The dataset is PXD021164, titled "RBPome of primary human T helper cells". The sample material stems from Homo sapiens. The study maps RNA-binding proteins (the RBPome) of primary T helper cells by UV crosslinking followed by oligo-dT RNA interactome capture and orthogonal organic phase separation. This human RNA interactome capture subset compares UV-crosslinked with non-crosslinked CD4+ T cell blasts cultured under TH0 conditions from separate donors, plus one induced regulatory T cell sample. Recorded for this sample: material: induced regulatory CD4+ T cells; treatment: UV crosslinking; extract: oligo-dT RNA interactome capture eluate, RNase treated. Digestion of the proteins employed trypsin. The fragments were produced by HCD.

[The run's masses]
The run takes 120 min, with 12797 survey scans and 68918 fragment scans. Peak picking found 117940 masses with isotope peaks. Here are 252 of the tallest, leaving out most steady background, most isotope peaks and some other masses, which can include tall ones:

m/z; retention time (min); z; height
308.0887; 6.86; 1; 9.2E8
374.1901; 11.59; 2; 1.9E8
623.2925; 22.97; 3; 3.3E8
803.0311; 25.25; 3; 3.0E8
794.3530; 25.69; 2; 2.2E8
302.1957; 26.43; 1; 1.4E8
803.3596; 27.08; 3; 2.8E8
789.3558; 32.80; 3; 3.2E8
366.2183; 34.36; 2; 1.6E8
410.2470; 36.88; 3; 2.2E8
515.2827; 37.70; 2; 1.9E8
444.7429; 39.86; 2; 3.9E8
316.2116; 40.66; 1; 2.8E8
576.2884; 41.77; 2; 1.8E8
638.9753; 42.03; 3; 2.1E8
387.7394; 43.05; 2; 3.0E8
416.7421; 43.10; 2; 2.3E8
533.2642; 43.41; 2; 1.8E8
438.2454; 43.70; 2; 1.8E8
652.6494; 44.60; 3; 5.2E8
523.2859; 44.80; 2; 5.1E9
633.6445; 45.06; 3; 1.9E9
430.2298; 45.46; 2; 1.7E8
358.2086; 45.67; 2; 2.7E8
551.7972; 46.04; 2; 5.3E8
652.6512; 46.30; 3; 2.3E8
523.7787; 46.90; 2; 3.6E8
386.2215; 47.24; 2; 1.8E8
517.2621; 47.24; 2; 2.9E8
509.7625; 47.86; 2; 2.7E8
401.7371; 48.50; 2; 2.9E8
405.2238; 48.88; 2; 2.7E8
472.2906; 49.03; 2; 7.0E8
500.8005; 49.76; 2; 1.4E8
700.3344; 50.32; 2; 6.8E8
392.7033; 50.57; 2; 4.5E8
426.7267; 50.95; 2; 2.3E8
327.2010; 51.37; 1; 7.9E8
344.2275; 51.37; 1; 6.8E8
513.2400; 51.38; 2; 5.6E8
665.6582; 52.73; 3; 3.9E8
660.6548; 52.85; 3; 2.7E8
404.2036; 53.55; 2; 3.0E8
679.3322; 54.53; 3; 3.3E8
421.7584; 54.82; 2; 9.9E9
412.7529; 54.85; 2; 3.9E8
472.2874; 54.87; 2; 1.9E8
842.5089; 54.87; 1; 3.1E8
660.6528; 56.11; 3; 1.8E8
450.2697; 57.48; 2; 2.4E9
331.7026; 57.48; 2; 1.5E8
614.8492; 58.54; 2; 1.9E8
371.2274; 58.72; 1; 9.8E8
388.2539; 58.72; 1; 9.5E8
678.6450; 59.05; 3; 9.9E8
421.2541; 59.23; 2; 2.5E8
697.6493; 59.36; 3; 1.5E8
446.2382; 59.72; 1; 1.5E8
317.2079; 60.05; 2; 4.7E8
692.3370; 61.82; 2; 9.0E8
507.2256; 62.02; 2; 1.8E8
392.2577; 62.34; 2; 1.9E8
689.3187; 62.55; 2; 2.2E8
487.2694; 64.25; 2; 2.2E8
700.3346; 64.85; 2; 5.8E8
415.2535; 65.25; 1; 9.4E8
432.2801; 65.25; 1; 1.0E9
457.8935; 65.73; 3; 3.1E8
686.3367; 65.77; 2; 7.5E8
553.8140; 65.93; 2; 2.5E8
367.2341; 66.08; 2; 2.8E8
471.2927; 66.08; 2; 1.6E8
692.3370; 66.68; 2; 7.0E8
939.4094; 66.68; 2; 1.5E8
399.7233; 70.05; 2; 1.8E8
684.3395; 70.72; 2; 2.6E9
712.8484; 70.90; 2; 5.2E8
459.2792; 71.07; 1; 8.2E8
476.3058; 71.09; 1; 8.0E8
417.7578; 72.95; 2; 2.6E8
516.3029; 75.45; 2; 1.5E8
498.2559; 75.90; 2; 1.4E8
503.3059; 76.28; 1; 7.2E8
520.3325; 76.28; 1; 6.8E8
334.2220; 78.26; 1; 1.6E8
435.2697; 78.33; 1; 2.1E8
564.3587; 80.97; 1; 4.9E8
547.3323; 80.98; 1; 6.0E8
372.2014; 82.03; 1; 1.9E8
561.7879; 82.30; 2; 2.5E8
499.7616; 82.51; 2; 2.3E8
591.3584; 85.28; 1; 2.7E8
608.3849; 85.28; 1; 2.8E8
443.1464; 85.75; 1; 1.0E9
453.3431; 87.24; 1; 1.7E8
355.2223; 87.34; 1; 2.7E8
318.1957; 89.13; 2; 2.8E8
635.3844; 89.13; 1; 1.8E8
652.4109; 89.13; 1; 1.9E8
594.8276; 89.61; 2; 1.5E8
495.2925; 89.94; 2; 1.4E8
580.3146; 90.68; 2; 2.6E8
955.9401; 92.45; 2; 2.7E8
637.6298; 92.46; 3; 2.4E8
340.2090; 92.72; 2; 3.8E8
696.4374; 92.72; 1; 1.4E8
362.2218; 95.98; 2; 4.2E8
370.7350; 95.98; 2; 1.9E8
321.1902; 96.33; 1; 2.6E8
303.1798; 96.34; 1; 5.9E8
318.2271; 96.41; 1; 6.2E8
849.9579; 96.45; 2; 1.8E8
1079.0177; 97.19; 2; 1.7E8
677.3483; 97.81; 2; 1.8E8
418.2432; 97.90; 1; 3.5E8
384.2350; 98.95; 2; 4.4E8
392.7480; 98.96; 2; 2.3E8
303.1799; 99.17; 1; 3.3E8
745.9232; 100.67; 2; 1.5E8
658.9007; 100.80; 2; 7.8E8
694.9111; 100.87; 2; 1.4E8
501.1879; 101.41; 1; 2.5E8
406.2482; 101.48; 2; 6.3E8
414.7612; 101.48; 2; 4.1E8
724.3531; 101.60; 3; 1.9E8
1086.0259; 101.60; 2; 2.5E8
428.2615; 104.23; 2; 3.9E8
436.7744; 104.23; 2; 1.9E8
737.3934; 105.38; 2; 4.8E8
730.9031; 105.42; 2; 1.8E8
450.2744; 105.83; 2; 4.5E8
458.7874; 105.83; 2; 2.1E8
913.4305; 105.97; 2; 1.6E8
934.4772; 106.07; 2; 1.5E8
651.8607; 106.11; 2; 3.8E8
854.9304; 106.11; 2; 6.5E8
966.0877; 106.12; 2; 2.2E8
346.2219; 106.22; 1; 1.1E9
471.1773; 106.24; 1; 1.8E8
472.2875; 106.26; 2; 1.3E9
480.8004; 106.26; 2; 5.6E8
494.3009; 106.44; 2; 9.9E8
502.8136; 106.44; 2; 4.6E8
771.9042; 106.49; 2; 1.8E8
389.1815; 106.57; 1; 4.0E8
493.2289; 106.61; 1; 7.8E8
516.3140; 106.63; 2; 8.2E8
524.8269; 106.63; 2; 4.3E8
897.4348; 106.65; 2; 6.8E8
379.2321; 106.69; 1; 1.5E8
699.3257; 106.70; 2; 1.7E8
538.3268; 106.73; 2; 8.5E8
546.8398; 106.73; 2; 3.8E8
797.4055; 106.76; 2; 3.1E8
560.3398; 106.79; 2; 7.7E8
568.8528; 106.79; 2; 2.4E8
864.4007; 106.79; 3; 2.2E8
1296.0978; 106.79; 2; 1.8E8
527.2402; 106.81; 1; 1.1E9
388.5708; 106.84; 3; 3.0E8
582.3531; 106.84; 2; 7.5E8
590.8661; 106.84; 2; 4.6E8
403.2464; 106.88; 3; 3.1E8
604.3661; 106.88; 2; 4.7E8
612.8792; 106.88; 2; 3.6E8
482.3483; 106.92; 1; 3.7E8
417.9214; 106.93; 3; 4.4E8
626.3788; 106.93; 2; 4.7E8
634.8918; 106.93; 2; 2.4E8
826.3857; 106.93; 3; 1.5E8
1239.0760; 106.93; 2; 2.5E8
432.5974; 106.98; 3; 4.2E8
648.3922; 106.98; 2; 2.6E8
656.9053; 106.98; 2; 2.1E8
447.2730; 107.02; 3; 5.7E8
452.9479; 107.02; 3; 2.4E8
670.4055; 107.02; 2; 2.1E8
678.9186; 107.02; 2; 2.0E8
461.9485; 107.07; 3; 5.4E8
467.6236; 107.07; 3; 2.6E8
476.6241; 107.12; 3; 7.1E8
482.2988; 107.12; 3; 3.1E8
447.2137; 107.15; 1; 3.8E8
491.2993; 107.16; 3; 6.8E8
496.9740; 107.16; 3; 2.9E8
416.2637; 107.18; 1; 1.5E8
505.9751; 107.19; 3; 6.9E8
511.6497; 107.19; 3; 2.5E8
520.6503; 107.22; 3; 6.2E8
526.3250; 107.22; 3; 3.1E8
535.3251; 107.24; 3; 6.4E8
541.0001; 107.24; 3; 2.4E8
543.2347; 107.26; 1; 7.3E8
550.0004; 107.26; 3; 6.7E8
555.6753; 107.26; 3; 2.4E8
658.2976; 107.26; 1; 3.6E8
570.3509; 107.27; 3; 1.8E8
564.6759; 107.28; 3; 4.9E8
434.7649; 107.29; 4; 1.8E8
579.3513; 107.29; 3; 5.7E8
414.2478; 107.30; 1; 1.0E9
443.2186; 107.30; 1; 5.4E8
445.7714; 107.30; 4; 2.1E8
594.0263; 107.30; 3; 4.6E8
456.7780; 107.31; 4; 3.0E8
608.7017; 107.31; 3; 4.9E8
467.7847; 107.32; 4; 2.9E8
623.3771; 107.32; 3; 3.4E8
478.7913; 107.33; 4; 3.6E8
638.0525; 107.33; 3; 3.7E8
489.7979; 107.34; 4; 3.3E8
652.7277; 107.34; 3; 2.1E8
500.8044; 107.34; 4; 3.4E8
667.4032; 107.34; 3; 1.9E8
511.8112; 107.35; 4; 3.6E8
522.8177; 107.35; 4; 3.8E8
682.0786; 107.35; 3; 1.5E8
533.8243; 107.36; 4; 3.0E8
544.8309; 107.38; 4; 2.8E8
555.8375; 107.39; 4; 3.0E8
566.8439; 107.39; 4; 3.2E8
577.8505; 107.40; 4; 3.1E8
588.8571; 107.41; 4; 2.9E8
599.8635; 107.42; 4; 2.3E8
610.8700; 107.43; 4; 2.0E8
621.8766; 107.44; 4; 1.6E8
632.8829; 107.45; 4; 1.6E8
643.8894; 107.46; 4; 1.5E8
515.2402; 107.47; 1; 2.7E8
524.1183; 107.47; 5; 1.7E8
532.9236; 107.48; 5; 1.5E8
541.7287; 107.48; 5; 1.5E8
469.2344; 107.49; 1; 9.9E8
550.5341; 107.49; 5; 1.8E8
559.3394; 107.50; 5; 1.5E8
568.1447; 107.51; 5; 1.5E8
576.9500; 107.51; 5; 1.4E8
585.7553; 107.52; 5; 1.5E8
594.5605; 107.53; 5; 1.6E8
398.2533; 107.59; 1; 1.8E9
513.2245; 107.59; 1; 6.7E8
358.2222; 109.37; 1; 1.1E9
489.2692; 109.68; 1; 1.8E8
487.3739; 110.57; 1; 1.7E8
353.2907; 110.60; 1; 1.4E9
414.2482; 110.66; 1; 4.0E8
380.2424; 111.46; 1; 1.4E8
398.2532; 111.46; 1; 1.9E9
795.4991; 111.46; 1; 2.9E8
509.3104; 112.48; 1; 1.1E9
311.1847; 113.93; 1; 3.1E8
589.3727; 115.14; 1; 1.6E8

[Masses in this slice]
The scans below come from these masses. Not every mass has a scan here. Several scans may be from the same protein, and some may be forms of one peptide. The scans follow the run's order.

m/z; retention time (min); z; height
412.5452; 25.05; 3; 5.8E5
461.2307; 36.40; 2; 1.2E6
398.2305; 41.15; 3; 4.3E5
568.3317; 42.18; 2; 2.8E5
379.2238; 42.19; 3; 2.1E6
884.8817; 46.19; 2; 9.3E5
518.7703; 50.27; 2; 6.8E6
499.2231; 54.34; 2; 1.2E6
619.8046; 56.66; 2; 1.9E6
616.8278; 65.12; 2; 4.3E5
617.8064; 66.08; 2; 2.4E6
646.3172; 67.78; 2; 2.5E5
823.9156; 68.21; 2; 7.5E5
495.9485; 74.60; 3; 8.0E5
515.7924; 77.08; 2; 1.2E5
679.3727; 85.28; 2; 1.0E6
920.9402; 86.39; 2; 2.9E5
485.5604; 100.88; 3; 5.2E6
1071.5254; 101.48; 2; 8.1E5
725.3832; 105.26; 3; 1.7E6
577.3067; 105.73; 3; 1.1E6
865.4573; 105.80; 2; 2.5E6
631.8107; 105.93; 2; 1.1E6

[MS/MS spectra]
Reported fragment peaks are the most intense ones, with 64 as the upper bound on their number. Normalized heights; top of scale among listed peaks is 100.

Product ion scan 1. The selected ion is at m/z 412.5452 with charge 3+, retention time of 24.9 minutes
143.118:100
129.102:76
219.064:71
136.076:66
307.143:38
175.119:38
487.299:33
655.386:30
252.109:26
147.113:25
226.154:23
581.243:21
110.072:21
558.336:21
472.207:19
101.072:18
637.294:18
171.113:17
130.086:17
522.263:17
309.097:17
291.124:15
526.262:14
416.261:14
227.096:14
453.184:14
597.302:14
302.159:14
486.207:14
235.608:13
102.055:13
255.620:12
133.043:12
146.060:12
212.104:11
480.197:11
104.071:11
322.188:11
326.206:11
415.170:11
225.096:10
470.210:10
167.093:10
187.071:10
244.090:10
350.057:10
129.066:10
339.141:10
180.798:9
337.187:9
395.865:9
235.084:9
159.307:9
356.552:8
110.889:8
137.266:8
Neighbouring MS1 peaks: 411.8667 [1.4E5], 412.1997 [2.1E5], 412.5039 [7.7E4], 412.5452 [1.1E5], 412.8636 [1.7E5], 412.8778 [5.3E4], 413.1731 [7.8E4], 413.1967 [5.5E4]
Peak assignments: 175.119 y1 | 416.261 y4 | 487.299 y5 | 558.336 y6 | 655.386 y7 | 225.096 b2 | 339.141 b3 | 453.184 b4 | 227.096 b4++ | 581.243 b5 | 291.124 b5++ | 101.072 imm(Q) | 110.072 imm(H)
Best candidate: HSNNQPAAGALR (near certain, 99%)

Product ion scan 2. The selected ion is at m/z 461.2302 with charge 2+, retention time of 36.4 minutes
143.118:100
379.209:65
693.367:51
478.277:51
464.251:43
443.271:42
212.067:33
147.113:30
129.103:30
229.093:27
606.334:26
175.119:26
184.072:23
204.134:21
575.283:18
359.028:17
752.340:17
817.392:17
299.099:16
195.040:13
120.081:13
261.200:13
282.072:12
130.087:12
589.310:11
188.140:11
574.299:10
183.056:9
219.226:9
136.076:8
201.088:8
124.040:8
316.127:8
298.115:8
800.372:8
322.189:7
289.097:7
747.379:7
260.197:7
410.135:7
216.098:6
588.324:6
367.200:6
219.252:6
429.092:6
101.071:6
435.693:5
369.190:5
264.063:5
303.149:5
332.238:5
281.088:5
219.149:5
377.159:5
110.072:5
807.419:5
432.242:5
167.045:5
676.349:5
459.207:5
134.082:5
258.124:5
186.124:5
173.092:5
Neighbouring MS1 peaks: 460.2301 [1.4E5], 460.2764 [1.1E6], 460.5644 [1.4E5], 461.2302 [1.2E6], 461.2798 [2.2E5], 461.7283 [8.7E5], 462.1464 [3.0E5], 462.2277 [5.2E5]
Peak assignments: 175.119 y1 | 322.189 y2 | 379.209 y3 | 478.277 y4 | 606.334 y5 | 693.367 y6 | 229.093 b2 | 316.127 b3 | 589.310 y5-NH3 | 212.067 b2-NH3 | 298.115 b3-H2O | 299.099 b3-NH3 | 101.071 imm(Q) | 120.081 imm(F)
Best candidate: NNSQVGFR (near certain, 99%)

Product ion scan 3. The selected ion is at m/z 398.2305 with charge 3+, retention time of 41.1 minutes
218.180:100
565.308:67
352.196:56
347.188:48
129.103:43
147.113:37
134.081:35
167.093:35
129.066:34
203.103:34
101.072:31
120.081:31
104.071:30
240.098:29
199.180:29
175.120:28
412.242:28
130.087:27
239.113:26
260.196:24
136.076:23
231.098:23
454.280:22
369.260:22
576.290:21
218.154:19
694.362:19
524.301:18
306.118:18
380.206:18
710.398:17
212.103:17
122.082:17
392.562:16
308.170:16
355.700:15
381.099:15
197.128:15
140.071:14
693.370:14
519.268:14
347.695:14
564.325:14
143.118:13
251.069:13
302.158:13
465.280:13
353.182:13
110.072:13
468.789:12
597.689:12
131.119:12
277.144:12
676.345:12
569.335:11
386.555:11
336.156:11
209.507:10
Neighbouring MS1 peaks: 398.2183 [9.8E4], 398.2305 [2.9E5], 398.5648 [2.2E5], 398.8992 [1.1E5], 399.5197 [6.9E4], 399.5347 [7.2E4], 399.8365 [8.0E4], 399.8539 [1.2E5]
Peak assignments: 147.113 y1 | 260.196 y2 | 454.280 y3 | 710.398 y5 | 355.700 y5++ | 412.242 y6++ | 468.789 y7++ | 129.103 y1-H2O | 130.087 y1-NH3 | 564.325 y4-H2O | 565.308 y4-NH3 | 693.370 y5-NH3 | 347.188 y5-NH3++ | 524.301 y8-NH3++ | 239.113 b2-H2O | 240.098 b2-NH3 | 352.196 b3-H2O | 353.182 b3-NH3 | 465.280 b4-H2O | 101.072 a1 | 392.562 precursor-NH3+++ | 110.072 imm(H)
Best candidate: QQLLQQH[+57.0215]IK (very likely, 90%)

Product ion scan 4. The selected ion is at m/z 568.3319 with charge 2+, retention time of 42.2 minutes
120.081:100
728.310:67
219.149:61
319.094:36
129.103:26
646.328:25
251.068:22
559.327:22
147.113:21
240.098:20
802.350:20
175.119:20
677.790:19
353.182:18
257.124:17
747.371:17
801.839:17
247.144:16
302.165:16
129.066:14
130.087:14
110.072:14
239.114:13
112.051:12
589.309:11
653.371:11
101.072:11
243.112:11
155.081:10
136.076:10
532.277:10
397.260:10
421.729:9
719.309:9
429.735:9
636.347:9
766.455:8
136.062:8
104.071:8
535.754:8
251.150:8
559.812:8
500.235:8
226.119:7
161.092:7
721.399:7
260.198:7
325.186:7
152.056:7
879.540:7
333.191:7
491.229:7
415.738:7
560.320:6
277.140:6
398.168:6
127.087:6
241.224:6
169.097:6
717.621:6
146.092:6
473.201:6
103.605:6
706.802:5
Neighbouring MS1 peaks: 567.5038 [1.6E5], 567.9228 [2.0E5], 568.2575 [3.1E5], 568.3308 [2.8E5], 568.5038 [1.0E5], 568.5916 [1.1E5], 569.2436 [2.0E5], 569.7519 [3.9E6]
Relative to scan 3, the neutral mass is about 57.02 Da lighter. The peaks in common include that scan's y1 and y2. Moved by the same mass: scan 3's y5 to 653.371.
Peak assignments: 147.113 y1 | 260.198 y2 | 653.371 y5 | 766.455 y6 | 879.540 y7 | 257.124 b2 | 129.103 y1-H2O | 130.087 y1-NH3 | 636.347 y5-NH3 | 239.114 b2-H2O | 240.098 b2-NH3 | 353.182 b3-NH3 | 721.399 b6-H2O | 429.735 b7-H2O++ | 101.072 a1 | 559.327 precursor-H2O++ | 110.072 imm(H)
Best candidate: QQLLQQHIK (near certain, 99%)

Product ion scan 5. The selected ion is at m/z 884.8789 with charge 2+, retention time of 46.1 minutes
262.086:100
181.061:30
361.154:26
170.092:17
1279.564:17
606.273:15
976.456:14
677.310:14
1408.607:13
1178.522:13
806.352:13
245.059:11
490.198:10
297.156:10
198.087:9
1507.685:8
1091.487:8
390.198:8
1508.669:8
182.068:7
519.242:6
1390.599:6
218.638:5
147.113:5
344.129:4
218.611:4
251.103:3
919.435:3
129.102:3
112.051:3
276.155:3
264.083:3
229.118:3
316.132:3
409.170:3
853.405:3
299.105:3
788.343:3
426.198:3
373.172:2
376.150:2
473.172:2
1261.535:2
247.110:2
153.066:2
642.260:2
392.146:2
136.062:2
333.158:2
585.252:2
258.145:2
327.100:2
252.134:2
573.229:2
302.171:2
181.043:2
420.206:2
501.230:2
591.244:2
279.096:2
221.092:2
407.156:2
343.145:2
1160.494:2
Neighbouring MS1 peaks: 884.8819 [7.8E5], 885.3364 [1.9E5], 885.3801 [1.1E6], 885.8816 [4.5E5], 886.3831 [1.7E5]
Peak assignments: 147.113 y1 | 276.155 y2 | 390.198 y3 | 519.242 y4 | 606.273 y5 | 677.310 y6 | 806.352 y7 | 919.435 y8 | 976.456 y9 | 1091.487 y10 | 1178.522 y11 | 1279.564 y12 | 1408.607 y13 | 1507.685 y14 | 262.086 b2 | 361.154 b3 | 490.198 b4 | 591.244 b5 | 129.102 y1-H2O | 258.145 y2-H2O | 373.172 y3-NH3 | 501.230 y4-H2O | 788.343 y7-H2O | 1390.599 y13-H2O | 198.087 b2-CH4SO | 245.059 b2-NH3 | 297.156 b3-CH4SO | 343.145 b3-H2O | 344.129 b3-NH3 | 426.198 b4-CH4SO | 473.172 b4-NH3 | 573.229 b5-H2O | 333.158 a3 | 229.118 VE internal | 247.110 M[+15.9949]V internal
Best candidate: NM[+15.9949]VETSDGLEASENEK (near certain, 99%)

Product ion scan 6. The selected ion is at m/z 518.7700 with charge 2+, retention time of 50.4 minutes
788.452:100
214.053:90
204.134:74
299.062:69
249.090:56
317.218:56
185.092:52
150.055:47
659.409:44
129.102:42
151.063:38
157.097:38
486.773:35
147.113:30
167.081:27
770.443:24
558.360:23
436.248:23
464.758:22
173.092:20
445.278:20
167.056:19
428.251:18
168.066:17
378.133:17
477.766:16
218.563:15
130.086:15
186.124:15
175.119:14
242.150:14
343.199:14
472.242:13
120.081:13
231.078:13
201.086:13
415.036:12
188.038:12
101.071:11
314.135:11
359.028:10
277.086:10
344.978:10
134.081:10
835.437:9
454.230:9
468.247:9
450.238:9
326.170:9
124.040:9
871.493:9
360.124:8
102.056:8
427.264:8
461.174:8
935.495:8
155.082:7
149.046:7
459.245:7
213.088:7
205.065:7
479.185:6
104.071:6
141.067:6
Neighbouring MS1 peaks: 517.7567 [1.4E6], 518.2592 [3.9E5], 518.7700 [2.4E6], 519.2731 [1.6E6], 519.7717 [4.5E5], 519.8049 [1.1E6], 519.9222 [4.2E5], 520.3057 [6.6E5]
Peak assignments: 147.113 y1 | 204.134 y2 | 317.218 y3 | 445.278 y4 | 558.360 y5 | 659.409 y6 | 788.452 y7 | 935.495 y8 | 468.247 y8++ | 249.090 b2 | 378.133 b3 | 479.185 b4 | 129.102 y1-H2O | 130.086 y1-NH3 | 186.124 y2-H2O | 427.264 y4-H2O | 428.251 y4-NH3 | 770.443 y7-H2O | 871.493 y8-CH4SO | 436.248 y8-CH4SO++ | 459.245 y8-H2O++ | 185.092 b2-CH4SO | 231.078 b2-H2O | 314.135 b3-CH4SO | 360.124 b3-H2O | 461.174 b4-H2O | 486.773 precursor-CH4SO++ | 343.199 TLQ internal | 472.242 ETLQ internal | 101.071 imm(Q) | 102.056 imm(E)
Best candidate: TM[+15.9949]ETLQLGK (near certain, 99%)

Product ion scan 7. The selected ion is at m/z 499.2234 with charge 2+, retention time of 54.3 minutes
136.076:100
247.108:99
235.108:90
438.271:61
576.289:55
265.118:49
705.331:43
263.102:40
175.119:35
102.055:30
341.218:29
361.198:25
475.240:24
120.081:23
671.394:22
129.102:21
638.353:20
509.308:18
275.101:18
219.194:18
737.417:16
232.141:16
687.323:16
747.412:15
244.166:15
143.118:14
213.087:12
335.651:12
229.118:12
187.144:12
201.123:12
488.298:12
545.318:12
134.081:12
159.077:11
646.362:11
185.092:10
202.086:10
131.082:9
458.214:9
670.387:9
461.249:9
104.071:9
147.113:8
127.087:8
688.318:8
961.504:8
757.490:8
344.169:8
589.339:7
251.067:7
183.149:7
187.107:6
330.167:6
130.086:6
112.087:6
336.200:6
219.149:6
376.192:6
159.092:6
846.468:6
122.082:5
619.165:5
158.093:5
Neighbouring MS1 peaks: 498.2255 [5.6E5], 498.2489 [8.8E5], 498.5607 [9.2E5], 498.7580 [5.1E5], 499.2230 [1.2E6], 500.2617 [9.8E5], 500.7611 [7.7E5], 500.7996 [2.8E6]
Peak assignments: 175.119 y1 | 361.198 y2 | 475.240 y3 | 576.289 y4 | 705.331 y5 | 158.093 y1-NH3 | 344.169 y2-NH3 | 458.214 y3-NH3 | 687.323 y5-H2O | 275.101 b2-H2O | 102.055 a1 | 265.118 a2 | 112.087 imm(R-NH3) | 136.076 imm(Y) | 159.092 imm(W)
Best candidate: EYETNWR (near certain, 99%)

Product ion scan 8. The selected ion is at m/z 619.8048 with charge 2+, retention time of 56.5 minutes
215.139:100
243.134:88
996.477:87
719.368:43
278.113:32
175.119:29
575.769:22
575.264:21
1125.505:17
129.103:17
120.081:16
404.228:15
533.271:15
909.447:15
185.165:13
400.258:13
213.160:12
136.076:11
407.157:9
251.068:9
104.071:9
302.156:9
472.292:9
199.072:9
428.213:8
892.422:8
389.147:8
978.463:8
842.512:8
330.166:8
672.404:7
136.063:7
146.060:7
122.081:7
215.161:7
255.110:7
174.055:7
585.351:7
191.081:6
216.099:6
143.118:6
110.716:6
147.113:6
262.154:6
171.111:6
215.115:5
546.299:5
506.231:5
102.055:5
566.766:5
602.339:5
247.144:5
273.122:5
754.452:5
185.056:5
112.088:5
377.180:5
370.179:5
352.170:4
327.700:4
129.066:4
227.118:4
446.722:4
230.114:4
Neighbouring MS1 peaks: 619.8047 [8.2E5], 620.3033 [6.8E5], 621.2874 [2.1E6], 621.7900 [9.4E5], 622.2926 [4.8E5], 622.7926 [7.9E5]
Peak assignments: 175.119 y1 | 404.228 y3 | 533.271 y4 | 719.368 y6 | 909.447 y7 | 996.477 y8 | 243.134 b2 | 330.166 b3 | 892.422 y7-NH3 | 978.463 y8-H2O | 215.139 a2 | 230.114 TQ internal | 278.113 SW[+3.9949] internal | 377.180 SW[+3.9949]V internal | 389.147 ESW[+3.9949]-H2O internal | 407.157 ESW[+3.9949] internal | 102.055 imm(E) | 112.088 imm(R-NH3)
Best candidate: IESW[+3.9949]VSETQR (very likely, 90%)

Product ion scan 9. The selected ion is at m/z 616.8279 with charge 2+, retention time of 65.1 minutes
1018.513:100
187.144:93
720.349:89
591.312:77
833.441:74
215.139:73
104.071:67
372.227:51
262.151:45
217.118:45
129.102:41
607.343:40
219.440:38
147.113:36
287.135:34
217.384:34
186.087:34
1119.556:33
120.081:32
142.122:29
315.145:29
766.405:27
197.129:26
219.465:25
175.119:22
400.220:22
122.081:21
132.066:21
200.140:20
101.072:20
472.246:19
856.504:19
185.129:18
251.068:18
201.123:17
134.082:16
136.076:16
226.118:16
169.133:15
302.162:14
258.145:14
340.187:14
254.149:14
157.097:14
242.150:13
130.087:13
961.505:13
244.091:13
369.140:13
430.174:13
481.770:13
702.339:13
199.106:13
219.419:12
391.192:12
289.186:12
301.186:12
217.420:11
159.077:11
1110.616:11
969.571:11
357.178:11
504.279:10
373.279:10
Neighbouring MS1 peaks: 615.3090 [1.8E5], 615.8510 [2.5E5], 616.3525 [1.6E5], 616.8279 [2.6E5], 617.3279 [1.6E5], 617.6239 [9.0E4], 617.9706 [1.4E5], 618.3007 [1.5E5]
Peak assignments: 175.119 y1 | 262.151 y2 | 391.192 y3 | 504.279 y4 | 591.312 y5 | 720.349 y6 | 833.441 y7 | 961.505 y8 | 1018.513 y9 | 1119.556 y10 | 215.139 b2 | 400.220 b4 | 702.339 y6-H2O | 472.246 y8-H2O++ | 197.129 b2-H2O | 254.149 b3-H2O | 187.144 a2 | 372.227 a4 | 159.077 TG internal | 186.087 GQ internal | 201.123 SL internal | 242.150 QL internal | 287.135 TGQ internal | 101.072 imm(Q)
Best candidate: ITGQLESLESR (near certain, 99%)

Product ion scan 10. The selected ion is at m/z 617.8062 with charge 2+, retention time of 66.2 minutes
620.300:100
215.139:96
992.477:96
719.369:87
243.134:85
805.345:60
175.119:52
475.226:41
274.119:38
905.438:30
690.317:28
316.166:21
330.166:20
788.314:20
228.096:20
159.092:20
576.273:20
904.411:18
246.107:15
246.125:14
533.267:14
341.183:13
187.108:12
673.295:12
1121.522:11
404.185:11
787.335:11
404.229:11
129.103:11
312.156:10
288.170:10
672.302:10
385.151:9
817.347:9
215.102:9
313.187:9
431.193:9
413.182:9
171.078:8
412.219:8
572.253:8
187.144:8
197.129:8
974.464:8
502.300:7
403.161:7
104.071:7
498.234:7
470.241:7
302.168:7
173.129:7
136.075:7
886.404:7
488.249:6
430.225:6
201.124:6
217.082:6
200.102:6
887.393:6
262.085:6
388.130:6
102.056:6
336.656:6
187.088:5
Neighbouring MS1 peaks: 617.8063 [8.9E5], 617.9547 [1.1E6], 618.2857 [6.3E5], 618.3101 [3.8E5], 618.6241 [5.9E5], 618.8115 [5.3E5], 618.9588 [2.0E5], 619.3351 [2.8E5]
Compared with scan 8, this peptide measures about 4.00 Da lighter. Recurring here: that scan's b2, b3, y1, y3, y4 and y6. Shifted by that mass: that scan's y8 to 992.477.
Peak assignments: 175.119 y1 | 404.229 y3 | 533.267 y4 | 620.300 y5 | 719.369 y6 | 992.477 y8 | 1121.522 y9 | 243.134 b2 | 330.166 b3 | 974.464 y8-H2O | 312.156 b3-H2O | 498.234 b4-H2O | 215.139 a2 | 302.168 a3 | 187.108 VS internal | 217.082 ES internal | 246.125 SW-CO internal | 274.119 SW internal | 385.151 ESW-H2O internal | 403.161 ESW internal | 102.056 imm(E) | 159.092 imm(W)
Best candidate: IESWVSETQR (near certain, 99%)

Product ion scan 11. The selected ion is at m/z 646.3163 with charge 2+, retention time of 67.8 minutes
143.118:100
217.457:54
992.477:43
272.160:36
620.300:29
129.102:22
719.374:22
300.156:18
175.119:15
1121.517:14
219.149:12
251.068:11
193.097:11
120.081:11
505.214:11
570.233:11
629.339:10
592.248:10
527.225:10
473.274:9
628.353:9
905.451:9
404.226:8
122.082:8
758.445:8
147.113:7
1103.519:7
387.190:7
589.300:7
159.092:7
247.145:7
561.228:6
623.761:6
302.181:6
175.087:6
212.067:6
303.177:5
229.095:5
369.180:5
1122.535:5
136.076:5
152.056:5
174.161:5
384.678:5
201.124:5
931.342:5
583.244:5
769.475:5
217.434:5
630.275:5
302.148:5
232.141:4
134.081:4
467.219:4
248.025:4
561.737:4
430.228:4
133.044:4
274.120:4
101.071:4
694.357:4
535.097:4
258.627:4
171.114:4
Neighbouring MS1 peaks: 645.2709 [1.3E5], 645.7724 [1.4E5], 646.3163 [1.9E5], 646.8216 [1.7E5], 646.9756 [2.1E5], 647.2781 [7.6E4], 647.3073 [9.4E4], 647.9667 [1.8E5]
Compared with scan 10, this peptide measures about 57.02 Da heavier. Shared peaks include scan 10's y1, y3, y5, y6, y8 and y9. Moved by the same mass: that scan's b2 to 300.156, b3 to 387.190.
Peak assignments: 175.119 y1 | 303.177 y2 | 404.226 y3 | 620.300 y5 | 719.374 y6 | 905.451 y7 | 992.477 y8 | 1121.517 y9 | 171.114 b1 | 300.156 b2 | 387.190 b3 | 1103.519 y9-H2O | 369.180 b3-H2O | 143.118 a1 | 272.160 a2 | 274.120 SW internal | 101.071 imm(Q) | 159.092 imm(W)
Best candidate: [+57.0215]-IESWVSETQR (very likely, 85%)

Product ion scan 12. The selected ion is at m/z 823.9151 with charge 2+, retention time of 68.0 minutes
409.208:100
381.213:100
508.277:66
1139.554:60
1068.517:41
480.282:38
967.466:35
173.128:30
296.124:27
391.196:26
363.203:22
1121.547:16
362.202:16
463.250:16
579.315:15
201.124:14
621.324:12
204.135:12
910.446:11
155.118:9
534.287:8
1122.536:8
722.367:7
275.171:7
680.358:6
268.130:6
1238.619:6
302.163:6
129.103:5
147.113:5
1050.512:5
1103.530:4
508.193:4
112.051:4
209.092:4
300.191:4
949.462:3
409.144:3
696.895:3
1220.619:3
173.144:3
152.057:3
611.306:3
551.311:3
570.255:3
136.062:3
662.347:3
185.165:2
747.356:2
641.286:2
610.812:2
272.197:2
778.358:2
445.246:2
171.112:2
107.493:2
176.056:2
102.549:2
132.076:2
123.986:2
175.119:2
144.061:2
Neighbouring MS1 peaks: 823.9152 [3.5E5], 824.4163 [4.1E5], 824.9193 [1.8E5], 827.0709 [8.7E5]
Peak assignments: 147.113 y1 | 204.135 y2 | 275.171 y3 | 362.202 y4 | 463.250 y5 | 534.287 y6 | 621.324 y7 | 722.367 y8 | 910.446 y10 | 967.466 y11 | 1068.517 y12 | 1139.554 y13 | 1238.619 y14 | 209.092 b2 | 296.124 b3 | 409.208 b4 | 508.277 b5 | 579.315 b6 | 680.358 b7 | 129.103 y1-H2O | 949.462 y11-H2O | 1050.512 y12-H2O | 1121.547 y13-H2O | 1122.536 y13-NH3 | 1220.619 y14-H2O | 610.812 y14-H2O++ | 611.306 y14-NH3++ | 391.196 b4-H2O | 662.347 b7-H2O | 268.130 a3 | 381.213 a4 | 480.282 a5 | 171.112 VA internal | 173.128 SL-CO internal | 201.124 SL internal | 300.191 SLV internal
Best candidate: [-17.0265]-QPSLVATGSTTSATSAGK (near certain, 99%)

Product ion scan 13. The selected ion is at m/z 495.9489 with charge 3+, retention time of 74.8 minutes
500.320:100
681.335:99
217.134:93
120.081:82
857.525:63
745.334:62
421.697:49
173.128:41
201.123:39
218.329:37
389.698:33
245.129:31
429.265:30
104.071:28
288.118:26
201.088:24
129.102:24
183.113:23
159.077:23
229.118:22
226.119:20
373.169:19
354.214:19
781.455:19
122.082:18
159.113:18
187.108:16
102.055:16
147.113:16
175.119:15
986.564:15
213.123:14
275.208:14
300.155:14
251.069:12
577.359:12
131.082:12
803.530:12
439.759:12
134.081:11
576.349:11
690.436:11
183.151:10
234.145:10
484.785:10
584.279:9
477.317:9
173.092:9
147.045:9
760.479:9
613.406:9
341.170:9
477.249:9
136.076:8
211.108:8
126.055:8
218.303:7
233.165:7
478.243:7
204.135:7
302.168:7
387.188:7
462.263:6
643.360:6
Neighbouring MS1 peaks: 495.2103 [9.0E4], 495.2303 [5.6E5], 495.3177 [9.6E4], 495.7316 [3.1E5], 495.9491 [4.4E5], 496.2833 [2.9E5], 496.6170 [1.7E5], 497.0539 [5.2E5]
Peak assignments: 147.113 y1 | 275.208 y2 | 500.320 y4 | 613.406 y5 | 760.479 y6 | 857.525 y7 | 429.265 y7++ | 986.564 y8 | 643.360 y11++ | 201.123 b2 | 129.102 y1-H2O | 484.785 y8-H2O++ | 183.113 b2-H2O | 173.128 a2 | 288.118 SAE internal | 300.155 AEV internal | 354.214 PQK internal | 387.188 SAEV internal | 102.055 imm(E) | 120.081 imm(F)
Best candidate: LSAEVEPFIPQKK (near certain, 99%)

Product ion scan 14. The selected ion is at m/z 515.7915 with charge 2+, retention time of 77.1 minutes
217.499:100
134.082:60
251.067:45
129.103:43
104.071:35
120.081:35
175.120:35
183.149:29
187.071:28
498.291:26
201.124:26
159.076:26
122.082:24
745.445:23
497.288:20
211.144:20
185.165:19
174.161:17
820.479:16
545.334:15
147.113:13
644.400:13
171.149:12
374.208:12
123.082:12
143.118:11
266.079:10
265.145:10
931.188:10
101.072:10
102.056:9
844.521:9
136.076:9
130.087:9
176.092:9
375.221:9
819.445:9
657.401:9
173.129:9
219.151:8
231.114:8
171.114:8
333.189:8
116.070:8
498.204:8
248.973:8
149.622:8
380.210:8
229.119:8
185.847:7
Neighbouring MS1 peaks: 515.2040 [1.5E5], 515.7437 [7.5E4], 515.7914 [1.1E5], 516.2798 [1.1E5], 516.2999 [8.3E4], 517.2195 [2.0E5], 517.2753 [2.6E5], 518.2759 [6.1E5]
Peak assignments: 147.113 y1 | 375.221 y3 | 545.334 y5 | 644.400 y6 | 745.445 y7 | 844.521 y8 | 187.071 b2 | 129.103 y1-H2O | 130.087 y1-NH3 | 159.076 a2
Best candidate: DAVTVGLLDK (near certain, 99%)

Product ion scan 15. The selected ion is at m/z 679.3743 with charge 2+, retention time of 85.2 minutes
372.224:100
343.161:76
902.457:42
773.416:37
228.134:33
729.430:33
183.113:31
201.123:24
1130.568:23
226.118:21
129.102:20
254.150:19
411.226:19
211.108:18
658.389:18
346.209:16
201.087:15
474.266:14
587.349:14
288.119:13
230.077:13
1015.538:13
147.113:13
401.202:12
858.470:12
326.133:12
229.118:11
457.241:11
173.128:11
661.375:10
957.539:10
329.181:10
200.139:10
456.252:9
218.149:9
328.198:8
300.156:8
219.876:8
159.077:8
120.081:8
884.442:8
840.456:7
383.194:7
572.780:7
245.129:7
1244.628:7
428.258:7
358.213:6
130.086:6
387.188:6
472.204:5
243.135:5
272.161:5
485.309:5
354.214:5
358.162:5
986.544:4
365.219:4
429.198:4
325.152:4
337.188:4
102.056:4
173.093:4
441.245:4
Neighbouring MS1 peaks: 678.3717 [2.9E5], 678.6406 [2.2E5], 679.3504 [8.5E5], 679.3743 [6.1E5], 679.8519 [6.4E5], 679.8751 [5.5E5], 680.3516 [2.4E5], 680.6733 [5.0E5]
Compared with scan 13, the neutral mass is about 128.09 Da lighter. The peaks in common include scan 13's b2 and y1. Moved by the same mass, divided by the ion's charge: that scan's y4 to 372.224 (y3 here), y5 to 485.309 (y4 here), y7 to 729.430 (y6 here), y7++ to 365.219 (y6++ here), y8 to 858.470 (y7 here).
Peak assignments: 147.113 y1 | 372.224 y3 | 485.309 y4 | 729.430 y6 | 365.219 y6++ | 858.470 y7 | 957.539 y8 | 201.123 b2 | 272.161 b3 | 401.202 b4 | 129.102 y1-H2O | 130.086 y1-NH3 | 354.214 y3-H2O | 840.456 y7-H2O | 183.113 b2-H2O | 254.150 b3-H2O | 383.194 b4-H2O | 173.128 a2 | 288.119 SAE internal | 300.156 AEV internal | 358.162 EVE internal | 358.213 PFI internal | 387.188 SAEV internal | 429.198 AEVE internal | 102.056 imm(E) | 120.081 imm(F)
Best candidate: LSAEVEPFIPQK (near certain, 99%)
Probable second peptide in the scan: LNDLEDALQQAK [z=2] - 218.149 y2 | 228.134 b2 | 343.161 b3 | 346.209 y3 | 474.266 y4 | 587.349 y5 | 658.389 y6 | 773.416 y7 | 884.442 b8 | 902.457 y8 | 1015.538 y9 | 1130.568 y10

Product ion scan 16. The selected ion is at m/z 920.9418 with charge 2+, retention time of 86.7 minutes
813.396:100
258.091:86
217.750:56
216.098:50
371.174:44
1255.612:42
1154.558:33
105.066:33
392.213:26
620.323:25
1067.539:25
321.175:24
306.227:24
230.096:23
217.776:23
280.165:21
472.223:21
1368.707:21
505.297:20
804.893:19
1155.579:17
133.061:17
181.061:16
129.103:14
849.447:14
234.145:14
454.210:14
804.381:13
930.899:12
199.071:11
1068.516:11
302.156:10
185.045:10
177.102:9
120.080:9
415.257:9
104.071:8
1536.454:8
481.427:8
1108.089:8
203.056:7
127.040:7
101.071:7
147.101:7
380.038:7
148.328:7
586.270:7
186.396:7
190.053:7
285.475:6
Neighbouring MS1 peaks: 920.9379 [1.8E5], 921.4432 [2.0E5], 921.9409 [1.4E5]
Peak assignments: 234.145 y2 | 321.175 y3 | 392.213 y4 | 505.297 y5 | 620.323 y6 | 1067.539 y10 | 1154.558 y11 | 1255.612 y12 | 1368.707 y13 | 813.396 y15++ | 216.098 b2 | 586.270 b5 | 129.103 y1-H2O | 804.381 y15-H2O++ | 804.893 y15-NH3++ | 199.071 b2-NH3 | 230.096 PC[+57.0215]-CO internal | 258.091 PC[+57.0215] internal | 371.174 PC[+57.0215]L internal | 472.223 PC[+57.0215]LT internal | 101.071 imm(Q) | 120.080 imm(F)
Best candidate: SQPC[+57.0215]LTSFNSVDIASSK (near certain, 99%)

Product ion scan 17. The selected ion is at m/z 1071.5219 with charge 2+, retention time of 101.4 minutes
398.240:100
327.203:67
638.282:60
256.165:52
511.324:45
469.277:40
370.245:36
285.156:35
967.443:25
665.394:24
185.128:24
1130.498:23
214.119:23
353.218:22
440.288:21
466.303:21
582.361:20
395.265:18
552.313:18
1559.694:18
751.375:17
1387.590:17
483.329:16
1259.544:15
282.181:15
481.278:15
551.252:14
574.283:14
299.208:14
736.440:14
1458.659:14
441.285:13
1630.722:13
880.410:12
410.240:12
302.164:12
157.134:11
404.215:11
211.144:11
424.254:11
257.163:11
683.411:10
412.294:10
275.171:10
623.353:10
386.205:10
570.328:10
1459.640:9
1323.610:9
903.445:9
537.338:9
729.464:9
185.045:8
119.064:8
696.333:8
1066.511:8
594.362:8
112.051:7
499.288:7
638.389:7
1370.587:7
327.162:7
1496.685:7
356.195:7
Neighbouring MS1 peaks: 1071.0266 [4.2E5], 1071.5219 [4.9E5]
Peak assignments: 275.171 y2 | 404.215 y3 | 551.252 y4 | 638.282 y5 | 751.375 y6 | 880.410 y7 | 967.443 y8 | 1130.498 y9 | 1259.544 y10 | 1387.590 y11 | 1458.659 y12 | 1559.694 y13 | 1630.722 y14 | 185.128 b2 | 256.165 b3 | 327.203 b4 | 398.240 b5 | 511.324 b6 | 582.361 b7 | 683.411 b8 | 257.163 y2-H2O | 386.205 y3-H2O | 574.283 y5-CH4SO | 903.445 y8-CH4SO | 1066.511 y9-CH4SO | 1323.610 y11-CH4SO | 1370.587 y11-NH3 | 665.394 b8-H2O | 736.440 b9-H2O | 157.134 a2 | 299.208 a4 | 370.245 a5 | 483.329 a6 | 214.119 AAA internal
Best candidate: ALAAALATAQEYSEISM[+15.9949]EQK selected as M+1 (near certain, 99%)

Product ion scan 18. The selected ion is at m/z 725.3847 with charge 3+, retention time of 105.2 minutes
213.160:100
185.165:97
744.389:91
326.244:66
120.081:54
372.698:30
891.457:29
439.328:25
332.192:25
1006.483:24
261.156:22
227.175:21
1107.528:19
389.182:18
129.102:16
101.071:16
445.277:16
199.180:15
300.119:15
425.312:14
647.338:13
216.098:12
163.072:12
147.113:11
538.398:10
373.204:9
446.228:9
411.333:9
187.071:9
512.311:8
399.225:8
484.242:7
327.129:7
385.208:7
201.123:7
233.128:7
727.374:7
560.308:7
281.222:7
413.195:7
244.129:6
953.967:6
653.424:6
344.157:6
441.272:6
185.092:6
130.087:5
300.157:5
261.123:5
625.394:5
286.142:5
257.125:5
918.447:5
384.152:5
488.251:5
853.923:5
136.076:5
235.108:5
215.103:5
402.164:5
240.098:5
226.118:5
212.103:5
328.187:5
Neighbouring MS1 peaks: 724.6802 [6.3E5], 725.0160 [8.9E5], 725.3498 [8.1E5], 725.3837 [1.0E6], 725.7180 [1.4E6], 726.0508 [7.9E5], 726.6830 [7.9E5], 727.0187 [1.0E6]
Peak assignments: 147.113 y1 | 261.156 y2 | 332.192 y3 | 445.277 y4 | 560.308 y5 | 647.338 y6 | 744.389 y7 | 372.698 y7++ | 891.457 y8 | 446.228 y8++ | 1006.483 y9 | 1107.528 y10 | 213.160 b2 | 326.244 b3 | 439.328 b4 | 538.398 b5 | 653.424 b6 | 129.102 y1-H2O | 130.087 y1-NH3 | 244.129 y2-NH3 | 185.165 a2 | 411.333 a4 | 185.092 PS internal | 187.071 DA internal | 199.180 LL-CO internal | 215.103 VD internal | 216.098 SQ internal | 227.175 LL internal | 257.125 QQ internal | 286.142 VDA internal | 300.119 PSD internal | 300.157 DIA internal | 328.187 LVD internal | 344.157 SQQ internal | 399.225 LVDA internal | 402.164 DASQ internal | 425.312 VLLV internal | 441.272 LLVD internal | 484.242 PSDIA internal | 101.071 imm(Q) | 120.081 imm(F)
Best candidate: IVLLVDASQQTDFPSDIANK (near certain, 99%)

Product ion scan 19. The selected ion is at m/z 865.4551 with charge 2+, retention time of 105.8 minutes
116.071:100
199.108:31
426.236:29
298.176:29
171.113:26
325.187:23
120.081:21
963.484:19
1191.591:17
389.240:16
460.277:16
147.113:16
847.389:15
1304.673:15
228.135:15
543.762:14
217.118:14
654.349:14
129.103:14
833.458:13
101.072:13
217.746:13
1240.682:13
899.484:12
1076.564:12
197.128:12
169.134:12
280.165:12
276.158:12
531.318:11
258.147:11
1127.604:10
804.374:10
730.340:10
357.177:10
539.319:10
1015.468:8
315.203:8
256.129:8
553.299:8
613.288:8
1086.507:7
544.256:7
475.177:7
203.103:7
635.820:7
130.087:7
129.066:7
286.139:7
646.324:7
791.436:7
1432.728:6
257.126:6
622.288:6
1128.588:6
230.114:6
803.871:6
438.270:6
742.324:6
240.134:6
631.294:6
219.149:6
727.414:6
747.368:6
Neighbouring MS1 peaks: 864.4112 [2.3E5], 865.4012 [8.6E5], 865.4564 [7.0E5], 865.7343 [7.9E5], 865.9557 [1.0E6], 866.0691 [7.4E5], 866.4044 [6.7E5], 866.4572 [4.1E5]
Peak assignments: 147.113 y1 | 276.158 y2 | 389.240 y3 | 460.277 y4 | 531.318 y5 | 791.436 y7 | 963.484 y9 | 1076.564 y10 | 1191.591 y11 | 1304.673 y12 | 1432.728 y13 | 199.108 b2 | 298.176 b3 | 426.236 b4 | 539.319 b5 | 654.349 b6 | 1086.507 b10 | 129.103 y1-H2O | 130.087 y1-NH3 | 258.147 y2-H2O | 899.484 y9-CH4SO | 1240.682 y12-CH4SO | 280.165 b3-H2O | 171.113 a2 | 833.458 precursor-CH4SO++ | 286.139 DLG internal | 325.187 PVQ internal | 357.177 QLD internal | 438.270 PVQL internal | 553.299 PVQLD internal | 101.072 imm(Q)
Best candidate: TPVQLDLGDM[+15.9949]LAALEK (near certain, 99%)

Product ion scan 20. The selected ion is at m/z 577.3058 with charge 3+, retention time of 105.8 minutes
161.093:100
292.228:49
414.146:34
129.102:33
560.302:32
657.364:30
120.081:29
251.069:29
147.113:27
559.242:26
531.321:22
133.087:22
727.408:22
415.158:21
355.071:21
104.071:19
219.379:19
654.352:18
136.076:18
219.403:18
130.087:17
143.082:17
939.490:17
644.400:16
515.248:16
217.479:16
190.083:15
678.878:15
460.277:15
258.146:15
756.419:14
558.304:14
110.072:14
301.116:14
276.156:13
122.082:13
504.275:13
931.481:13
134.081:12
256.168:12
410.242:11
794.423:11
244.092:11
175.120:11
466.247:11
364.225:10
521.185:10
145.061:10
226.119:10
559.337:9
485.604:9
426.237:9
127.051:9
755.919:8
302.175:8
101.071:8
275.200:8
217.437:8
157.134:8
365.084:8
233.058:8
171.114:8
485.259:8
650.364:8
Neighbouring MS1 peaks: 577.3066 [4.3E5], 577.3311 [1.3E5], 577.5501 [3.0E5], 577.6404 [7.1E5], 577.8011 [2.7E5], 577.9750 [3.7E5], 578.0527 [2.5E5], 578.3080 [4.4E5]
The same neutral mass as scan 19, at another charge and at about the same time. Recurring here: scan 19's b4, b6, y1, y2, y4 and y5.
Peak assignments: 147.113 y1 | 276.156 y2 | 460.277 y4 | 531.321 y5 | 644.400 y6 | 426.237 b4 | 654.352 b6 | 939.490 b9 | 129.102 y1-H2O | 130.087 y1-NH3 | 258.146 y2-H2O | 171.114 a2 | 101.071 imm(Q)
Best candidate: TPVQLDLGDM[+15.9949]LAALEK (near certain, 99%)

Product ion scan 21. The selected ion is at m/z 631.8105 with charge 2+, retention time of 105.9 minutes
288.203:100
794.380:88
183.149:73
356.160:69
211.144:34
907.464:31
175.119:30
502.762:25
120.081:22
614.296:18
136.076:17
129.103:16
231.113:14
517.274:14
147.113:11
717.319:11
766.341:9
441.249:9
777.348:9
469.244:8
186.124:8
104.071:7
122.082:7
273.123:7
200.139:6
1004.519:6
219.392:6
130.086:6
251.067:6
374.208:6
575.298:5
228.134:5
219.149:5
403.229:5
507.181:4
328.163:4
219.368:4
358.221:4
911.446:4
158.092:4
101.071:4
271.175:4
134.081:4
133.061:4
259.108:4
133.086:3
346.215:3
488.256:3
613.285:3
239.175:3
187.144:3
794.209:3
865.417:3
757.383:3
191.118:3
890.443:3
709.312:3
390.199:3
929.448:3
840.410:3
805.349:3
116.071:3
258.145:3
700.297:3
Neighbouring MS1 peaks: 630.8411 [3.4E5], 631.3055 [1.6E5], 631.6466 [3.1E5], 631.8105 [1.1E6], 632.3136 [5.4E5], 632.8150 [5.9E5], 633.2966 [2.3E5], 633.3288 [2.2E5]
Peak assignments: 175.119 y1 | 288.203 y2 | 403.229 y3 | 517.274 y4 | 794.380 y6 | 907.464 y7 | 1004.519 y8 | 502.762 y8++ | 259.108 b2 | 356.160 b3 | 469.244 b4 | 158.092 y1-NH3 | 271.175 y2-NH3 | 777.348 y6-NH3 | 890.443 y7-NH3 | 614.296 b5-H2O | 231.113 a2 | 328.163 a3 | 441.249 a4 | 183.149 PL-CO internal | 211.144 PL internal | 374.208 PLY internal | 507.181 YNND internal | 717.319 PLYNND internal | 101.071 imm(Q) | 120.081 imm(F) | 136.076 imm(Y)
Best candidate: [-17.0265]-QFPLYNNDIR (near certain, 99%)

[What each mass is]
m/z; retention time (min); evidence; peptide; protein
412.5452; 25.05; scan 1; HSNNQPAAGALR; SECISBP2L
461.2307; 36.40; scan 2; NNSQVGFR; SECISBP2L
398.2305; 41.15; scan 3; QQLLQQH[+57.0215]IK; SECISBP2L
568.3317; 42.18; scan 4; QQLLQQHIK; SECISBP2L
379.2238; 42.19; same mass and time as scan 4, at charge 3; QQLLQQHIK; SECISBP2L
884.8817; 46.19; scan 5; NM[+15.9949]VETSDGLEASENEK; SECISBP2L
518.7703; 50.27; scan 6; TM[+15.9949]ETLQLGK; SECISBP2L
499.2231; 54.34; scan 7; EYETNWR; SECISBP2L
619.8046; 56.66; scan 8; IESW[+3.9949]VSETQR; SECISBP2L
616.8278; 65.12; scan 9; ITGQLESLESR; MACF1
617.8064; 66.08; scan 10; IESWVSETQR; SECISBP2L
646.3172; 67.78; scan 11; [+57.0215]-IESWVSETQR; SECISBP2L
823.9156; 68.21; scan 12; [-17.0265]-QPSLVATGSTTSATSAGK; SECISBP2L
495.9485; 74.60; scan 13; LSAEVEPFIPQKK; SECISBP2L
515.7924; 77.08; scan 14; DAVTVGLLDK; MACF1
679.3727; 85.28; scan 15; LSAEVEPFIPQK; SECISBP2L
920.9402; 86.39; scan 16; SQPC[+57.0215]LTSFNSVDIASSK; SECISBP2L
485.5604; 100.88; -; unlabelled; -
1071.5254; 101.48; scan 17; ALAAALATAQEYSEISM[+15.9949]EQK selected as M+1; SECISBP2L
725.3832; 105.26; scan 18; IVLLVDASQQTDFPSDIANK; SECISBP2L
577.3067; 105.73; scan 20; TPVQLDLGDM[+15.9949]LAALEK; SECISBP2L
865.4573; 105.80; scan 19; TPVQLDLGDM[+15.9949]LAALEK; SECISBP2L
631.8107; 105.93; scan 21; [-17.0265]-QFPLYNNDIR; SECISBP2L

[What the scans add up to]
- Scans 1, 2, 3, 4, 5, 6, 7, 8, 10, 11, 12, 13, 15, 16, 17, 18, 19, 20 and 21: 15 peptides of Selenocysteine insertion sequence-binding protein 2-like (SECISBP2L, Q93073). These scans cover residues 12-24, 69-78, 177-185, 211-230, 279-290, 342-349, 451-470, 486-501, 541-557, 873-895, 920-937 and 1017-1035 of its 1101 residues.
- Scans 9 and 14: 2 peptides of Microtubule-actin cross-linking factor 1, isoforms 1/2/3/4/5 (MACF1, Q9UPN3). These scans cover residues 2391-2400 and 5423-5433 of its 7388 residues.